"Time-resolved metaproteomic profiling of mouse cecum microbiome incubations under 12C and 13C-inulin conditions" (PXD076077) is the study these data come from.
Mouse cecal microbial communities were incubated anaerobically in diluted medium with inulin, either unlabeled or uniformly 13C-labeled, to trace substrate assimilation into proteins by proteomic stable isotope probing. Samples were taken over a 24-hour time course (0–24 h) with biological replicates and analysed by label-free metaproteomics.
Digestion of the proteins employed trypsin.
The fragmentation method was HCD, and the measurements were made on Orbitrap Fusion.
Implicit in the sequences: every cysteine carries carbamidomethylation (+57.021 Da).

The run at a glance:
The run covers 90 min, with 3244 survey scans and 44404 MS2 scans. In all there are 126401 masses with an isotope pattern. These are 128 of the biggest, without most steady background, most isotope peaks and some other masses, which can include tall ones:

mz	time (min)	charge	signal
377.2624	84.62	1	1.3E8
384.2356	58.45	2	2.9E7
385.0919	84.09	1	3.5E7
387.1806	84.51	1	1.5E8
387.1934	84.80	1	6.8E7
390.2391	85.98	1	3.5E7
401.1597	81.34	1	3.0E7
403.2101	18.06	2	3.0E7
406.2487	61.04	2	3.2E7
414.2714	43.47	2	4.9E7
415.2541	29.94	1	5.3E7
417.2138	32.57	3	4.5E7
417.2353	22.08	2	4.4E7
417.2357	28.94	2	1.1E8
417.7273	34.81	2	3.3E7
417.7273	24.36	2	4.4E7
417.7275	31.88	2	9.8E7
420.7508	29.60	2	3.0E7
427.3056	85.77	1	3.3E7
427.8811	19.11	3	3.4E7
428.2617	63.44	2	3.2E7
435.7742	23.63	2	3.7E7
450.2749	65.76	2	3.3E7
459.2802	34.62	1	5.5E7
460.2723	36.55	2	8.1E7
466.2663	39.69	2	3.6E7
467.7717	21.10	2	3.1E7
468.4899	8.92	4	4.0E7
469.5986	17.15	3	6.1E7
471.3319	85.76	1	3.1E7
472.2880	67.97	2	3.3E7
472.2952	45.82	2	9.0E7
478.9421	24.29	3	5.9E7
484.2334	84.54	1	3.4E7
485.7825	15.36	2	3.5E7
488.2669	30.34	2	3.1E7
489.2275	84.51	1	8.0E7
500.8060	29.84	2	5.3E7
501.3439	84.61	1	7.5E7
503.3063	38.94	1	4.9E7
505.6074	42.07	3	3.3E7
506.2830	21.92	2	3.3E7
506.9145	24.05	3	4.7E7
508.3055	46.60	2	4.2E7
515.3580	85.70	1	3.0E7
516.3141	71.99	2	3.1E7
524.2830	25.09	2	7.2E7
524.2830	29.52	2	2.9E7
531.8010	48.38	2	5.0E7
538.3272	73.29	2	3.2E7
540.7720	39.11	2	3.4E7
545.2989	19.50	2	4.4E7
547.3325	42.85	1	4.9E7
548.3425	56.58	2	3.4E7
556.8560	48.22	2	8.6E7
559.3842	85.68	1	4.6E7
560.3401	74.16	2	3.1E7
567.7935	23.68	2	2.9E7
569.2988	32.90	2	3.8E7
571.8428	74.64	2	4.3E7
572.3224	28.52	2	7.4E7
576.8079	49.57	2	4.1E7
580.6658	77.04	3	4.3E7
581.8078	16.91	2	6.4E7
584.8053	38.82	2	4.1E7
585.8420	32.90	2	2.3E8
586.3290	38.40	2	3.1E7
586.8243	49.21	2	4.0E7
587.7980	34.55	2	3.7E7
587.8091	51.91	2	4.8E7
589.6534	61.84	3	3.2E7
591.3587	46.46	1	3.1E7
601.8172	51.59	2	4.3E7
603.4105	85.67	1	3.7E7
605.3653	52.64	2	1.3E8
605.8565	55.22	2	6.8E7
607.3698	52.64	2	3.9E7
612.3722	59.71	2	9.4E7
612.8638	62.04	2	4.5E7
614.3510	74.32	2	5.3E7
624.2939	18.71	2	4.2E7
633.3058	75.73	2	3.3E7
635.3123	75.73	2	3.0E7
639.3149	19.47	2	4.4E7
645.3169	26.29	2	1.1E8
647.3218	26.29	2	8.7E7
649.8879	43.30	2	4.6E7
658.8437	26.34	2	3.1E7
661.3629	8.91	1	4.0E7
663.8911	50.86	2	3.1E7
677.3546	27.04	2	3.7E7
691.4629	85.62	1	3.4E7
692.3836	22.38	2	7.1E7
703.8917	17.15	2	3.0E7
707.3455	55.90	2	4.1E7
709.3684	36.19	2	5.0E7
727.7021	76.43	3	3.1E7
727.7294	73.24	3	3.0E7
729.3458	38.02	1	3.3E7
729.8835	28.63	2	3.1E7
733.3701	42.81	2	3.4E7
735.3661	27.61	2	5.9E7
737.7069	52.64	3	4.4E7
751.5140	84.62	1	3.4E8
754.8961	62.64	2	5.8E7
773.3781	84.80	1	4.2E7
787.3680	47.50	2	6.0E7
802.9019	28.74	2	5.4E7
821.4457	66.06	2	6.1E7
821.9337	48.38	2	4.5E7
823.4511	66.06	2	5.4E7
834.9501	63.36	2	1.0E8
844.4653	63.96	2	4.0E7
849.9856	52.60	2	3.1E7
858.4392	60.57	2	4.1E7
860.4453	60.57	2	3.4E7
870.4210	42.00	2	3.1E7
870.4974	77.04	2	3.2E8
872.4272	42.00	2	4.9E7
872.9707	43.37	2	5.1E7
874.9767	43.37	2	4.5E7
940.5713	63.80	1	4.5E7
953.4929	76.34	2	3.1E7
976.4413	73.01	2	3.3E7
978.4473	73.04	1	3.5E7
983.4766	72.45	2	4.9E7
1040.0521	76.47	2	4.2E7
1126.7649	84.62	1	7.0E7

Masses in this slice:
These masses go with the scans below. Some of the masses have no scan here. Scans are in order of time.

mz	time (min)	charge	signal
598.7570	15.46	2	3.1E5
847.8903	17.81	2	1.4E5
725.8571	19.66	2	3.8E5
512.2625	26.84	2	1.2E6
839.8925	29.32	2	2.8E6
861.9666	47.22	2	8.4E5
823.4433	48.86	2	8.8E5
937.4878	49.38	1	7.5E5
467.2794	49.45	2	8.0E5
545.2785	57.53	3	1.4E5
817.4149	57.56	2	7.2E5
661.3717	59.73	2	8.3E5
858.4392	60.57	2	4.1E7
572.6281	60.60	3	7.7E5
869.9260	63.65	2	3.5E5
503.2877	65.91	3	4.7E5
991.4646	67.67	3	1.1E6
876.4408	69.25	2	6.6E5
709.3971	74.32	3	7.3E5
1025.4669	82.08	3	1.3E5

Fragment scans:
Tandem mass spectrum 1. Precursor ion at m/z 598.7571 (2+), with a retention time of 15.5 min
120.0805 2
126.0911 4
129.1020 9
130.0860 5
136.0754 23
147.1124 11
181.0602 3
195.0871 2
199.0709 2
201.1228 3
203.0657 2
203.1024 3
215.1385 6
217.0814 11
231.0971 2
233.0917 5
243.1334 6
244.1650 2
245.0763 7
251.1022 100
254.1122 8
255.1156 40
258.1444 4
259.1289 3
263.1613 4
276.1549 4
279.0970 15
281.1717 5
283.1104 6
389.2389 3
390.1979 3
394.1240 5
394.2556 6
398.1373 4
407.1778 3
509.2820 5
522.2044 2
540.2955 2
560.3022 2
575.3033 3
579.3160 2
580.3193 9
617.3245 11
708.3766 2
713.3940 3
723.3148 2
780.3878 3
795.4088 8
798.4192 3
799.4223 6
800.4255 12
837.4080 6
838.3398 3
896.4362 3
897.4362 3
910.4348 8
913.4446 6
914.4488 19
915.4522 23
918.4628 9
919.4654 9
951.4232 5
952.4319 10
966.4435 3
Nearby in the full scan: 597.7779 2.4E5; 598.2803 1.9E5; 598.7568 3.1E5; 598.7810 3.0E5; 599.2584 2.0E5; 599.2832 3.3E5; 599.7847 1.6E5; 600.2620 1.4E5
Annotation: {"147.1124": "y1", "276.1549": "y2", "390.1979": "y3", "560.3022": "y5", "617.3245": "y6", "780.3878": "y7", "837.4080": "y8", "952.4319": "y9", "245.0763": "b2", "129.1020": "y1-18", "130.0860": "y1-17", "258.1444": "y2-18", "259.1289": "y2-17", "217.0814": "a2", "136.0754": "imm Y"}
Assignment: DEDGYGGINEK (confidence 99%)

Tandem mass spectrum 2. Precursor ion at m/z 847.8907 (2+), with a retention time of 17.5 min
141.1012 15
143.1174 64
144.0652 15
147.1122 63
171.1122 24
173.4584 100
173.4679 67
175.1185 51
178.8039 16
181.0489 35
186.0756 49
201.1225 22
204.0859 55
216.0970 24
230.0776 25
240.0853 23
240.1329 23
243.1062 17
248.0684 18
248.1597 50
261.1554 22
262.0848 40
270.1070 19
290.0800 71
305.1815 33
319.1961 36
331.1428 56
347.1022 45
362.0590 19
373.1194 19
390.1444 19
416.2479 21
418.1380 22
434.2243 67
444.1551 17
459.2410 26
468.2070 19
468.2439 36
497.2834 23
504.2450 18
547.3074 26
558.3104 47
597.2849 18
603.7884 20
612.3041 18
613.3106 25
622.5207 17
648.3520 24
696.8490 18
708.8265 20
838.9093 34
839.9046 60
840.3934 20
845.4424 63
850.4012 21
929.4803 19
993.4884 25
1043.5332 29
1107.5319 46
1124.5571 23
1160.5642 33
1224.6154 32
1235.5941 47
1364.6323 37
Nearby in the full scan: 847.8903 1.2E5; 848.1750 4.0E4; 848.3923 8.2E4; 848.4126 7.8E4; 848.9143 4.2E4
Annotation: {"147.1122": "y1", "248.1597": "y2", "319.1961": "y3", "434.2243": "y4", "547.3074": "y5", "648.3520": "y6", "993.4884": "y9", "1107.5319": "y10", "1235.5941": "y12", "1364.6323": "y13", "171.1122": "b2", "331.1428": "b3", "1043.5332": "y10-64", "1160.5642": "y11-18", "143.1174": "a2", "243.1062": "int GAN", "347.1022": "int CEG", "390.1444": "int GANM[+15.9949]", "418.1380": "int CEGA"}
Assignment: AVCEGANM[+15.9949]PTTIDATK (confidence 99%)

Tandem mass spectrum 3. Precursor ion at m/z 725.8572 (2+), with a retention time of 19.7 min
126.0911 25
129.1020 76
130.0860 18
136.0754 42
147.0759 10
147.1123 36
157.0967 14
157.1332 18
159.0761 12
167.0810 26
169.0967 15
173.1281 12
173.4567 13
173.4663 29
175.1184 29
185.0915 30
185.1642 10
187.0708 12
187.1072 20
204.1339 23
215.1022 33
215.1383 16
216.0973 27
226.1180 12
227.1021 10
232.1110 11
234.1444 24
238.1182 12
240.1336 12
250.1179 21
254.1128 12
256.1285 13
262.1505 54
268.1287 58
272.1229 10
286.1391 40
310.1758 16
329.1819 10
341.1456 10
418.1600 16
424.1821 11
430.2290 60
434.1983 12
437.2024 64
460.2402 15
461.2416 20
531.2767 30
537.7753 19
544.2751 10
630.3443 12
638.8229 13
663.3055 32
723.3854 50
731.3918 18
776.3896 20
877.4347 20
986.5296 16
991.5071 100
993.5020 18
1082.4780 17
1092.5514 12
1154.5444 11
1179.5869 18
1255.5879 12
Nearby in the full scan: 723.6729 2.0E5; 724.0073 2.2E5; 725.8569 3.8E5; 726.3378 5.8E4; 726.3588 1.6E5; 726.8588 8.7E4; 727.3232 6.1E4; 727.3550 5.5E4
Annotation: {"147.1123": "y1", "204.1339": "y2", "430.2290": "y4", "531.2767": "y5", "630.3443": "y6", "731.3918": "y7", "991.5071": "y9", "1092.5514": "y10", "1179.5869": "y11", "638.8229": "y12^2", "272.1229": "b3", "129.1020": "y1-18", "130.0860": "y1-17", "187.1072": "y2-17", "877.4347": "y8-17", "537.7753": "y10-18^2", "254.1128": "b3-18", "341.1456": "b4-18", "147.0759": "a2", "268.1287": "int PST-18", "286.1391": "int PST", "461.2416": "int PYTV", "136.0754": "imm Y"}
Assignment: SSPSTPYTVTPEGK (confidence 99%)

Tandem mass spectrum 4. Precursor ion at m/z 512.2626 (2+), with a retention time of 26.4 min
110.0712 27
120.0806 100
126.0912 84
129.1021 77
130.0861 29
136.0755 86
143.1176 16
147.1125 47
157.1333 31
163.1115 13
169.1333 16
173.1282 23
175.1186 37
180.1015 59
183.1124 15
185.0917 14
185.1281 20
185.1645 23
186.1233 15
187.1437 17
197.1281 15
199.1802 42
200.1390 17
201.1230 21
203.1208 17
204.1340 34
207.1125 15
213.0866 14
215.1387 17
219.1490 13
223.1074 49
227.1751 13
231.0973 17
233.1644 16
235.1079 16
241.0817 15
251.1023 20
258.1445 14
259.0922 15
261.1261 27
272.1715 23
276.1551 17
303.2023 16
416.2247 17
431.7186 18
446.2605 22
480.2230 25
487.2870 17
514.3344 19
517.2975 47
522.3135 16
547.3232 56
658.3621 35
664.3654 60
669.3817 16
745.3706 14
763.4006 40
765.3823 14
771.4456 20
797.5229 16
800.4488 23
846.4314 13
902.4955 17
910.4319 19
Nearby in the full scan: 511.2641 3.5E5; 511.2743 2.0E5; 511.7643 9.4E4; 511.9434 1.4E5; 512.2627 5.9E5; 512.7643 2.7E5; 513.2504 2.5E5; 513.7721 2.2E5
Annotation: {"147.1125": "y1", "204.1340": "y2", "303.2023": "y3", "547.3232": "y5", "763.4006": "y7", "910.4319": "y8", "261.1261": "b2", "129.1021": "y1-18", "130.0861": "y1-17", "186.1233": "y2-18", "846.4314": "y8-64", "197.1281": "b2-64", "120.0806": "imm F"}
Assignment: IM[+15.9949]TDPFVGK (confidence 99%)

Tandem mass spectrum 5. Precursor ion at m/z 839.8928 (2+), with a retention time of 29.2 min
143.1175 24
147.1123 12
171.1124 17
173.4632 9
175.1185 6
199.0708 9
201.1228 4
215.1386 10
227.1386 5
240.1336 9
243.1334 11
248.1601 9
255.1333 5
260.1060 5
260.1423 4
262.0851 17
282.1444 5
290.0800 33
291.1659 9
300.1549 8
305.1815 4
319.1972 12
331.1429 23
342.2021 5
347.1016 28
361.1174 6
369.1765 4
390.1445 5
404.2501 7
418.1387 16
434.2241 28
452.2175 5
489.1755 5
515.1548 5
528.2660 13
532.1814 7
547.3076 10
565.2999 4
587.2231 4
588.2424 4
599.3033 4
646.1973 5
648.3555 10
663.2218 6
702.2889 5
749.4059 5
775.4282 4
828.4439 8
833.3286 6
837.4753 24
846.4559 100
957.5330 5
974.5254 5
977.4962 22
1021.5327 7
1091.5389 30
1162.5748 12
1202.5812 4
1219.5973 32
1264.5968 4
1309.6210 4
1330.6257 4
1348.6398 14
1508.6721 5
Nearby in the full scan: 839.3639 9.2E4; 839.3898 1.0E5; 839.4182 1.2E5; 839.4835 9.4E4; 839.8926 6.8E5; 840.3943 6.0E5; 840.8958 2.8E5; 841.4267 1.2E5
Against scan 2, this peptide measures about 16.00 Da lighter. The peaks in common include scan 2's b2, b3, y1, y2, y3, y4, y5 and y6. Shifted by that mass: scan 2's y9 to 977.4962, y10 to 1091.5389, y12 to 1219.5973, y13 to 1348.6398.
Annotation: {"147.1123": "y1", "248.1601": "y2", "319.1972": "y3", "434.2241": "y4", "547.3076": "y5", "648.3555": "y6", "749.4059": "y7", "846.4559": "y8", "977.4962": "y9", "1091.5389": "y10", "1162.5748": "y11", "1219.5973": "y12", "1348.6398": "y13", "1508.6721": "y14", "171.1124": "b2", "331.1429": "b3", "588.2424": "b6", "702.2889": "b7", "833.3286": "b8", "828.4439": "y8-18", "1202.5812": "y12-17", "1330.6257": "y13-18", "143.1175": "a2", "215.1386": "int TI", "260.1060": "int VC", "262.0851": "int CE-28", "282.1444": "int PTT-18", "290.0800": "int CE", "300.1549": "int PTT", "347.1016": "int CEG", "418.1387": "int CEGA", "528.2660": "int PTTID", "599.3033": "int PTTIDA"}
Assignment: AVCEGANMPTTIDATK (confidence 99%)

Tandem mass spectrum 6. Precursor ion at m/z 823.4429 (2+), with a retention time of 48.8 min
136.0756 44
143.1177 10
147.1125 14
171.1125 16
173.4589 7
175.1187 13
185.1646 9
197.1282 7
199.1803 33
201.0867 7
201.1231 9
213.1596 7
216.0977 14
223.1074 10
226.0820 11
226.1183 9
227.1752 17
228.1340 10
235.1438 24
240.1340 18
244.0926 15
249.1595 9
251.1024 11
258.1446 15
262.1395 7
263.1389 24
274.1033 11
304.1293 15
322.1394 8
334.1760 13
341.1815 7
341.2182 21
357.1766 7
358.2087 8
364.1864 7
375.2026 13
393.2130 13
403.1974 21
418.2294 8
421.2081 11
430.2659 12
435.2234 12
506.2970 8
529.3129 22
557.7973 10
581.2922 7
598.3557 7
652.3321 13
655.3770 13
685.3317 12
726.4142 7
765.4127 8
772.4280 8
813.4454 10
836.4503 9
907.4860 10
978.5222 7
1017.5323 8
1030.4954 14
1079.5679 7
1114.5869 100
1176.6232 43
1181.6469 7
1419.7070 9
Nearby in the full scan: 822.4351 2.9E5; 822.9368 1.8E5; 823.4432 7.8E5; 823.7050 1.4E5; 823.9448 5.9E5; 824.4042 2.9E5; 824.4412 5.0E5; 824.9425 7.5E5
Annotation: {"147.1125": "y1", "262.1395": "y2", "418.2294": "y4", "581.2922": "y5", "652.3321": "y6", "765.4127": "y7", "836.4503": "y8", "907.4860": "y9", "978.5222": "y10", "1079.5679": "y11", "1176.6232": "y12", "1419.7070": "y14", "227.1752": "b2", "341.2182": "b3", "199.1803": "a2", "341.1815": "int PTAA", "357.1766": "int INE", "136.0756": "imm Y"}
Assignment: IINEPTAAALAYGVDK (confidence 99%)

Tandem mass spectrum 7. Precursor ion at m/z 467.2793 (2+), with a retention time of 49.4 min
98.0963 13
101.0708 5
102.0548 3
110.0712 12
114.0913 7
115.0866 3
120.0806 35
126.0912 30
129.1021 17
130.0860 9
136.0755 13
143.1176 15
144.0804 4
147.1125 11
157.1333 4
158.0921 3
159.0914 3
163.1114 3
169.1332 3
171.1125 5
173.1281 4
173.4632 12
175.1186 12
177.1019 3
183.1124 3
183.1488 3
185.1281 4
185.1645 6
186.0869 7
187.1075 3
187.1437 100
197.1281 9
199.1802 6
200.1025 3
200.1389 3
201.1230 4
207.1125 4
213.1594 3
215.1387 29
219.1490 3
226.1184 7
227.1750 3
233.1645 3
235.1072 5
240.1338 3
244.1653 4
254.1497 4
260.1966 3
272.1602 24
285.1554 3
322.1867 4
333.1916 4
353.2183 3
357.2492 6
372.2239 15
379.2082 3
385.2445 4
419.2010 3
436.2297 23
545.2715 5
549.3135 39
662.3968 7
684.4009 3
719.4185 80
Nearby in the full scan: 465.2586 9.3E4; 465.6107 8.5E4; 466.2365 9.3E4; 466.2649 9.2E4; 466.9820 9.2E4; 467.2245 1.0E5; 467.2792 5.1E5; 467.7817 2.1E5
Annotation: {"175.1186": "y1", "379.2082": "y3", "436.2297": "y4", "549.3135": "y5", "662.3968": "y6", "719.4185": "y7", "215.1387": "b2", "272.1602": "b3", "385.2445": "b4", "158.0921": "y1-17", "419.2010": "y4-17", "197.1281": "b2-18", "254.1497": "b3-18", "684.4009": "b7-18", "187.1437": "a2", "244.1653": "a3", "357.2492": "a4", "143.1176": "int IG-28", "171.1125": "int IG", "199.1802": "int LI-28", "227.1750": "int LI", "120.0806": "imm F"}
Assignment: TIGLIGFGR (confidence 50%); TLGLIGFGR (confidence 50%)

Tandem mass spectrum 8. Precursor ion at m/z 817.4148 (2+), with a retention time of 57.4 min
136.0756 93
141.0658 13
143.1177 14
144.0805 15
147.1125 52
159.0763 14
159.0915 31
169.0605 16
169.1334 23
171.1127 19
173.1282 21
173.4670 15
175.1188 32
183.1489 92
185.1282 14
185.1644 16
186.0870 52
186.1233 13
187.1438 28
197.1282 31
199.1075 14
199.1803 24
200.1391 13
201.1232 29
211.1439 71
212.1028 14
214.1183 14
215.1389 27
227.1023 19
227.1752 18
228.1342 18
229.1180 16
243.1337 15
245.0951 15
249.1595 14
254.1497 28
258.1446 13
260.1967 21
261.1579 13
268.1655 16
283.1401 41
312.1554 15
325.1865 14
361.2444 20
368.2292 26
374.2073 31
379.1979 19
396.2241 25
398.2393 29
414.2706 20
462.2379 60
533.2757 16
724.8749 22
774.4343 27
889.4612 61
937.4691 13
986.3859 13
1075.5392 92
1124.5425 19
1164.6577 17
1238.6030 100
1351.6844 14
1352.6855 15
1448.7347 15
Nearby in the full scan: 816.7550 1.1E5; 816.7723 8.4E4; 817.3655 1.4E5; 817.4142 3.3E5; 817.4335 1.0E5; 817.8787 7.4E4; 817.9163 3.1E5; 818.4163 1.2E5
Annotation: {"147.1125": "y1", "260.1967": "y2", "361.2444": "y3", "774.4343": "y7", "889.4612": "y8", "1075.5392": "y9", "1238.6030": "y10", "1351.6844": "y11", "1448.7347": "y12", "724.8749": "y12^2", "186.0870": "b2", "283.1401": "b3", "396.2241": "b4", "169.0605": "b2-17", "379.1979": "b4-17", "368.2292": "a4", "173.1282": "int VT-28", "183.1489": "int PL-28", "186.1233": "int NV-28", "187.1438": "int TI-28", "197.1282": "int TI-18", "201.1232": "int VT", "211.1439": "int PL", "212.1028": "int NP", "214.1183": "int NV", "215.1389": "int TI", "325.1865": "int NPL", "374.2073": "int PLY", "136.0756": "imm Y", "159.0915": "imm W", "1352.6855": "y11+i"}
Assignment: ANPLYWDAENVTIK (confidence 99%)

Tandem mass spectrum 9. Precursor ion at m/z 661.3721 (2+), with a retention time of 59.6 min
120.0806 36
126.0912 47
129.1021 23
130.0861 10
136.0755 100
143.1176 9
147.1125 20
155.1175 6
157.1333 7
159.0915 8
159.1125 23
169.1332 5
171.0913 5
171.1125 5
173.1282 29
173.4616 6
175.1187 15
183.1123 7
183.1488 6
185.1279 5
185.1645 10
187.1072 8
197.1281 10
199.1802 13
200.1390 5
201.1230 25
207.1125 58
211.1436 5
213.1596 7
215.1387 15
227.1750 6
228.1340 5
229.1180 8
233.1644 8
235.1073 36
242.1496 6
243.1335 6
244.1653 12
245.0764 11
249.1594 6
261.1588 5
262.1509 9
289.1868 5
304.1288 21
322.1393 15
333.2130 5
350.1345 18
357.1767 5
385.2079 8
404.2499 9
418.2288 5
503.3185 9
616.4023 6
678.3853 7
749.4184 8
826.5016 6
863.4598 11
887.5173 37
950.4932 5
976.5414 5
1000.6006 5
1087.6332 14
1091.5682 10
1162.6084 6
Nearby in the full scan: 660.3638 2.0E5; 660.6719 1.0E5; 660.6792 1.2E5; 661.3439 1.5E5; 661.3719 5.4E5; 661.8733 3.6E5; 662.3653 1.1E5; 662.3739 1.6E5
Annotation: {"147.1125": "y1", "333.2130": "y3", "404.2499": "y4", "503.3185": "y5", "616.4023": "y6", "887.5173": "y9", "1000.6006": "y10", "1087.6332": "y11", "235.1073": "b2", "322.1393": "b3", "129.1021": "y1-18", "130.0861": "y1-17", "304.1288": "b3-18", "207.1125": "a2", "385.2079": "int IGDV", "136.0755": "imm Y"}
Assignment: YASIGDVIVASVK (confidence 98%)

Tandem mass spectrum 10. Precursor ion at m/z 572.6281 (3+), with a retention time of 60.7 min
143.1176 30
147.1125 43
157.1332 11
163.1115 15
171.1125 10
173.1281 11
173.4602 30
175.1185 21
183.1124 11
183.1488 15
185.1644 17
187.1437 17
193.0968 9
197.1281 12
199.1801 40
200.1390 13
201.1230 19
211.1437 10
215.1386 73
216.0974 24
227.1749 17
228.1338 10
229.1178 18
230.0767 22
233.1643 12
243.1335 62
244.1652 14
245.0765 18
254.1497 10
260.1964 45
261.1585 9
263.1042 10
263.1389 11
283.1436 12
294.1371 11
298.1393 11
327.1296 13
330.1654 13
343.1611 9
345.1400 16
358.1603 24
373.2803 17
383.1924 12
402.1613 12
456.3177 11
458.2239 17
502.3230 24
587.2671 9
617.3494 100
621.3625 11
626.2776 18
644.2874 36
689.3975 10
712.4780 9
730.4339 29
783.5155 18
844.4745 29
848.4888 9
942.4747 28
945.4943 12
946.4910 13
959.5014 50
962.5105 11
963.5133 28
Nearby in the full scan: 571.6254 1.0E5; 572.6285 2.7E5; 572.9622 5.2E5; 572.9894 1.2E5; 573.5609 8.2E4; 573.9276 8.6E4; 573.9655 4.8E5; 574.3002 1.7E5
Annotation: {"147.1125": "y1", "260.1964": "y2", "373.2803": "y3", "187.1437": "y3^2", "502.3230": "y4", "617.3494": "y5", "730.4339": "y6", "844.4745": "y7", "959.5014": "y8", "243.1335": "b2", "330.1654": "b3", "458.2239": "b4", "587.2671": "b5", "644.2874": "b6", "942.4747": "y8-17", "626.2776": "b6-18", "215.1386": "a2", "143.1176": "int GI-28", "171.1125": "int GI", "199.1801": "int IL-28", "200.1390": "int NI-28", "201.1230": "int ID-28", "216.0974": "int SQ", "227.1749": "int IL", "228.1338": "int NI", "229.1178": "int ID", "230.0767": "int DN", "245.0765": "int DE", "327.1296": "int ESQ-18", "343.1611": "int IDN", "345.1400": "int ESQ", "358.1603": "int IDE", "402.1613": "int SQEG"}
Assignment: IESQEGIDNIDEILK (confidence 99%)

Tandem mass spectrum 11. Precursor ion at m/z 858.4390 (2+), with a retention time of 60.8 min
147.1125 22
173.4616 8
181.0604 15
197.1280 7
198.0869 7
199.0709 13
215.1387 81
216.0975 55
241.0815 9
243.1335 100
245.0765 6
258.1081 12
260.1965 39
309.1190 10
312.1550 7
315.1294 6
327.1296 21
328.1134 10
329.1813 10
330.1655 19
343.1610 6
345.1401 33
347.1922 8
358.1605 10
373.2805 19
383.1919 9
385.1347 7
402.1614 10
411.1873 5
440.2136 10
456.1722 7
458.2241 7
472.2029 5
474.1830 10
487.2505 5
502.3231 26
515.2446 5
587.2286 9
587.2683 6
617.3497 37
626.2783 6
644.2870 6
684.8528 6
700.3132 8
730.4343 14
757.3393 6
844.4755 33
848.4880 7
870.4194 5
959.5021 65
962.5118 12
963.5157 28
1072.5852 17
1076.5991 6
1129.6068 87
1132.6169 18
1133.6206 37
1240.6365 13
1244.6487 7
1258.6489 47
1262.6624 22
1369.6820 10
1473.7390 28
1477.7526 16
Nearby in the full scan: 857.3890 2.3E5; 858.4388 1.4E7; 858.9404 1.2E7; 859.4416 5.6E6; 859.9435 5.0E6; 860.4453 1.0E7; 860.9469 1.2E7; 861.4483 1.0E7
Same neutral mass as scan 10, at another charge and at about the same time. The peaks in common include that scan's y1, y2, y3, y4, y5, y6, y7 and y8.
Annotation: {"147.1125": "y1", "260.1965": "y2", "373.2805": "y3", "502.3231": "y4", "617.3497": "y5", "730.4343": "y6", "844.4755": "y7", "959.5021": "y8", "1072.5852": "y9", "1129.6068": "y10", "1258.6489": "y11", "1473.7390": "y13", "243.1335": "b2", "330.1655": "b3", "458.2241": "b4", "587.2683": "b5", "644.2870": "b6", "1240.6365": "y11-18", "1369.6820": "y12-17", "684.8528": "y12-18^2", "312.1550": "b3-18", "440.2136": "b4-18", "626.2783": "b6-18", "215.1387": "a2", "198.0869": "int SQ-18", "216.0975": "int SQ", "245.0765": "int DE", "258.1081": "int QE", "315.1294": "int QEG", "327.1296": "int ESQ-18", "343.1610": "int IDN", "345.1401": "int ESQ", "358.1605": "int IDE", "402.1614": "int SQEG", "472.2029": "int NIDE", "474.1830": "int ESQE"}
Assignment: IESQEGIDNIDEILK (confidence 99%)

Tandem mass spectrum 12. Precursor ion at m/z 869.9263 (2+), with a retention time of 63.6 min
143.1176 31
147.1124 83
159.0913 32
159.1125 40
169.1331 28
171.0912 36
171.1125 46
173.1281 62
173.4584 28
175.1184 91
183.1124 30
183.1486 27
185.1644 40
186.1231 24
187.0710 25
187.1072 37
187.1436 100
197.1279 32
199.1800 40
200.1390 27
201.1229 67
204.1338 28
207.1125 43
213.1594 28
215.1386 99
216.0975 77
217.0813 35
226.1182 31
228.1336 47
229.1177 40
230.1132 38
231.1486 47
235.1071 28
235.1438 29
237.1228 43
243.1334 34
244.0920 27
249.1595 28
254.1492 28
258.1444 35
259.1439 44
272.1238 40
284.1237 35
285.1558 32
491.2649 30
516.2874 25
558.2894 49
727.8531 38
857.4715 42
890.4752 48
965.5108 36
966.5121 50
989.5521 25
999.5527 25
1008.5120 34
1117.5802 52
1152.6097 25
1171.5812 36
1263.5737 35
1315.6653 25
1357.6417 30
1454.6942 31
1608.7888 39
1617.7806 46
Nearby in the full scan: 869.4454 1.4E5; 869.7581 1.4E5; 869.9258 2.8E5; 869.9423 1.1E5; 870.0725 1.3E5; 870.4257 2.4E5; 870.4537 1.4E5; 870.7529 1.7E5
Annotation: {"147.1124": "y1", "491.2649": "y4", "1008.5120": "y9", "1171.5812": "y10", "1357.6417": "y12", "1454.6942": "y13", "727.8531": "y13^2", "171.1125": "b2", "285.1558": "b3", "143.1176": "a2"}
Assignment: LGNPGQ[+0.9840]YDAFAINMVK (confidence 85%)

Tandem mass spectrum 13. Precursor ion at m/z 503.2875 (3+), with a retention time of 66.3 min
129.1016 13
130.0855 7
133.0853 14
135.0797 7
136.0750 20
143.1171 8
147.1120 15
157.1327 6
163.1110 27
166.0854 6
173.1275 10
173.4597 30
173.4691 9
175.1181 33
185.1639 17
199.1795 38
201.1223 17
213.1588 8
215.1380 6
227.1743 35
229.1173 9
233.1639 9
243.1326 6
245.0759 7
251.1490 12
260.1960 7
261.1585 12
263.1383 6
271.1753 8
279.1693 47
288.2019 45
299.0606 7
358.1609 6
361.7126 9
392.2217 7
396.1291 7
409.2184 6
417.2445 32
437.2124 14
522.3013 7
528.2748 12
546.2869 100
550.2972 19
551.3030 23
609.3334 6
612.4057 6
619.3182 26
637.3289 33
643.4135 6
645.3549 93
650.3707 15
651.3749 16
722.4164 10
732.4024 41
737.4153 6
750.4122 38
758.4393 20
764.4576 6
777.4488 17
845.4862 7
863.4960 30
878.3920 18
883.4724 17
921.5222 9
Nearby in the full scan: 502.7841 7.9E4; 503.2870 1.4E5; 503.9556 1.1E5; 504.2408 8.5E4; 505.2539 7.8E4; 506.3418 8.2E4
Annotation: {"175.1181": "y1", "288.2019": "y2", "417.2445": "y3", "546.2869": "y4", "645.3549": "y5", "758.4393": "y6", "437.2124": "b4", "550.2972": "b5", "637.3289": "b6", "750.4122": "b7", "863.4960": "b8", "271.1753": "y2-17", "528.2748": "y4-18", "619.3182": "b6-18", "732.4024": "b7-18", "845.4862": "b8-18", "409.2184": "a4", "522.3013": "a5", "609.3334": "a6", "722.4164": "a7", "173.1275": "int LS-28", "185.1639": "int LV-28", "199.1795": "int IL-28", "201.1223": "int LS", "213.1588": "int LV", "215.1380": "int EL-28", "227.1743": "int IL", "229.1173": "int VE", "243.1326": "int EL", "251.1490": "int LH", "358.1609": "int VEE"}
Assignment: GELHLSILVEELR (confidence 99%)

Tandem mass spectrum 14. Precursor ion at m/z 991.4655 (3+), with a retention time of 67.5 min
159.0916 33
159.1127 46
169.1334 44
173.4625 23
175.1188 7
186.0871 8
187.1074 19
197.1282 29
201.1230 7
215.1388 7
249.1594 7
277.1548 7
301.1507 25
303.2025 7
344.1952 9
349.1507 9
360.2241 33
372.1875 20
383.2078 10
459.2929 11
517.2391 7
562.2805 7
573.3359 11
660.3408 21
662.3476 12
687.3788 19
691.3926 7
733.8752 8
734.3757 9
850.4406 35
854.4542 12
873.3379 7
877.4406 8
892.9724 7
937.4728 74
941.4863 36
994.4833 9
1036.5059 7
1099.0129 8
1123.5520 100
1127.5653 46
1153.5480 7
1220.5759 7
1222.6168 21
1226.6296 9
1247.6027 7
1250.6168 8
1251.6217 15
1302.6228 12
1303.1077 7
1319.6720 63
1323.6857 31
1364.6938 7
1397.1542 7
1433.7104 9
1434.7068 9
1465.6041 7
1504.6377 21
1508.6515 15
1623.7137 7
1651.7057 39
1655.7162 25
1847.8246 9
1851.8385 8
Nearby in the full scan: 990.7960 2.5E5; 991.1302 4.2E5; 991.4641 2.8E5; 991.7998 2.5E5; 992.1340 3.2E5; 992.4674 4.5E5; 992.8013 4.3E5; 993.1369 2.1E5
Annotation: {"303.2025": "y3", "360.2241": "y4", "459.2929": "y5", "573.3359": "y6", "687.3788": "y7", "344.1952": "y7^2", "850.4406": "y8", "937.4728": "y9", "1123.5520": "y10", "562.2805": "y10^2", "1222.6168": "y11", "1319.6720": "y12", "660.3408": "y12^2", "733.8752": "y13^2", "187.1074": "b2", "301.1507": "b3", "372.1875": "b4", "1504.6377": "b14", "1651.7057": "b15", "1847.8246": "b17", "1851.8385": "y17-17", "517.2391": "b5-18", "159.1127": "a2", "1623.7137": "a15", "169.1334": "int PV-28", "186.0871": "int NA", "197.1282": "int PV", "349.1507": "int NAY", "383.2078": "int PVW", "159.0916": "imm W", "734.3757": "y13^2+i"}
Assignment: SVNAYMLGEHGDTEFPVWSYNNVGGVK with an M+2 precursor (confidence 99%)

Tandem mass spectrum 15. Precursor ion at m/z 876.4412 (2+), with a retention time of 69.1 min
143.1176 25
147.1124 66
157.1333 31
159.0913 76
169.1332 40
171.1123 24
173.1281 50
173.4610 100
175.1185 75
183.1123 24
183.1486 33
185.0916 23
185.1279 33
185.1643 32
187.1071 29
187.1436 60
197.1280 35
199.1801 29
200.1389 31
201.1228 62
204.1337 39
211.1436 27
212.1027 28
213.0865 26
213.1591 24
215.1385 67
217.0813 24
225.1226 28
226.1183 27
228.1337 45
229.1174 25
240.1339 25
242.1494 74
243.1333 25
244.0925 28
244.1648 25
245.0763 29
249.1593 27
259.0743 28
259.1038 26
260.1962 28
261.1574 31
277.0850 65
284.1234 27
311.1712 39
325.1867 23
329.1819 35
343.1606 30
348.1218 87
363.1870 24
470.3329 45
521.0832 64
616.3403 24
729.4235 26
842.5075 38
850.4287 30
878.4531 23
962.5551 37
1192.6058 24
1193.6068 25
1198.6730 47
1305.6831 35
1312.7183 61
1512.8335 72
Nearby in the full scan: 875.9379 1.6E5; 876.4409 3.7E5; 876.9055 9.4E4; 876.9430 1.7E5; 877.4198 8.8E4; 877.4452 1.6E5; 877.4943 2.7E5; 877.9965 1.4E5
Annotation: {"147.1124": "y1", "363.1870": "y3", "962.5551": "y8", "1192.6058": "y10", "1305.6831": "y11", "277.0850": "b2", "348.1218": "b3", "213.0865": "b2-64", "259.0743": "b2-18", "284.1234": "b3-64", "1193.6068": "y10+i"}
Assignment: M[+15.9949]EAVLDDPYILITDK (confidence 90%)

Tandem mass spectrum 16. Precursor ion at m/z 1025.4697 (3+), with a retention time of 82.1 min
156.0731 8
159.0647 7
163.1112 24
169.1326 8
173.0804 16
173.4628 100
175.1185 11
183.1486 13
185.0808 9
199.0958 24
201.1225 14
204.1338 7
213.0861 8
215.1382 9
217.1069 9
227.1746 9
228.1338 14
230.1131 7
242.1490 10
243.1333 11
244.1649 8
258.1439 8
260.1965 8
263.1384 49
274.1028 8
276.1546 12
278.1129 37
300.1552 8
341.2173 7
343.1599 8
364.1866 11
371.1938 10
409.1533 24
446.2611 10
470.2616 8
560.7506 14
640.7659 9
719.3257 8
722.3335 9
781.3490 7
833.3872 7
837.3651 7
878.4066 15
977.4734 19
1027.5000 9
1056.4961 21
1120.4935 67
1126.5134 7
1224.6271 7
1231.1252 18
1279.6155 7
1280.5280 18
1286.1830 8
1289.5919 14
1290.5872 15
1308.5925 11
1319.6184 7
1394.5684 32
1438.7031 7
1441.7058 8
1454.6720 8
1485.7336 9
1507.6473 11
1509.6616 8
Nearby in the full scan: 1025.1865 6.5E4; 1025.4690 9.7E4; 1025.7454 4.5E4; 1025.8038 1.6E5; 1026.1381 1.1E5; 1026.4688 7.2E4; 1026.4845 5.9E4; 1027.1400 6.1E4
Annotation: {"276.1546": "y2", "446.2611": "y4", "722.3335": "y6", "837.3651": "y7", "1120.4935": "y9", "560.7506": "y9^2", "1280.5280": "y10", "640.7659": "y10^2", "1394.5684": "y11", "1507.6473": "y12", "278.1129": "b2", "409.1533": "b3", "878.4066": "b7", "977.4734": "b8", "258.1439": "y2-18", "1056.4961": "y9-64", "1289.5919": "b12-18", "300.1552": "int EGL", "341.2173": "int LLN", "371.1938": "int QEL", "470.2616": "int VQEL", "1290.5872": "b12-18+i"}
Assignment: YNMVQELVDGGTFLLNCPWDM[+15.9949]EGLEK (confidence 99%)

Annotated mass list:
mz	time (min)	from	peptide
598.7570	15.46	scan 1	DEDGYGGINEK
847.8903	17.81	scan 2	AVCEGANM[+15.9949]PTTIDATK
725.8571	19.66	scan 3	SSPSTPYTVTPEGK
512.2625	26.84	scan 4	IM[+15.9949]TDPFVGK
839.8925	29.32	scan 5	AVCEGANMPTTIDATK
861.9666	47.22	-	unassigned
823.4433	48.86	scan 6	IINEPTAAALAYGVDK
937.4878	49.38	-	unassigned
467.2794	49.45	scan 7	TIGLIGFGR (I or L uncertain)
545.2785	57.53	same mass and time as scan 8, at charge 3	ANPLYWDAENVTIK
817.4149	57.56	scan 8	ANPLYWDAENVTIK
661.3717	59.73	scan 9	YASIGDVIVASVK
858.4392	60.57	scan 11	IESQEGIDNIDEILK
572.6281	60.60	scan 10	IESQEGIDNIDEILK
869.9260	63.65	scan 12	LGNPGQ[+0.9840]YDAFAINMVK
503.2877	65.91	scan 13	GELHLSILVEELR
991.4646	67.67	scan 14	SVNAYMLGEHGDTEFPVWSYNNVGGVK with an M+2 precursor
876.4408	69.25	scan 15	M[+15.9949]EAVLDDPYILITDK
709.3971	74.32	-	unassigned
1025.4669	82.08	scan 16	YNMVQELVDGGTFLLNCPWDM[+15.9949]EGLEK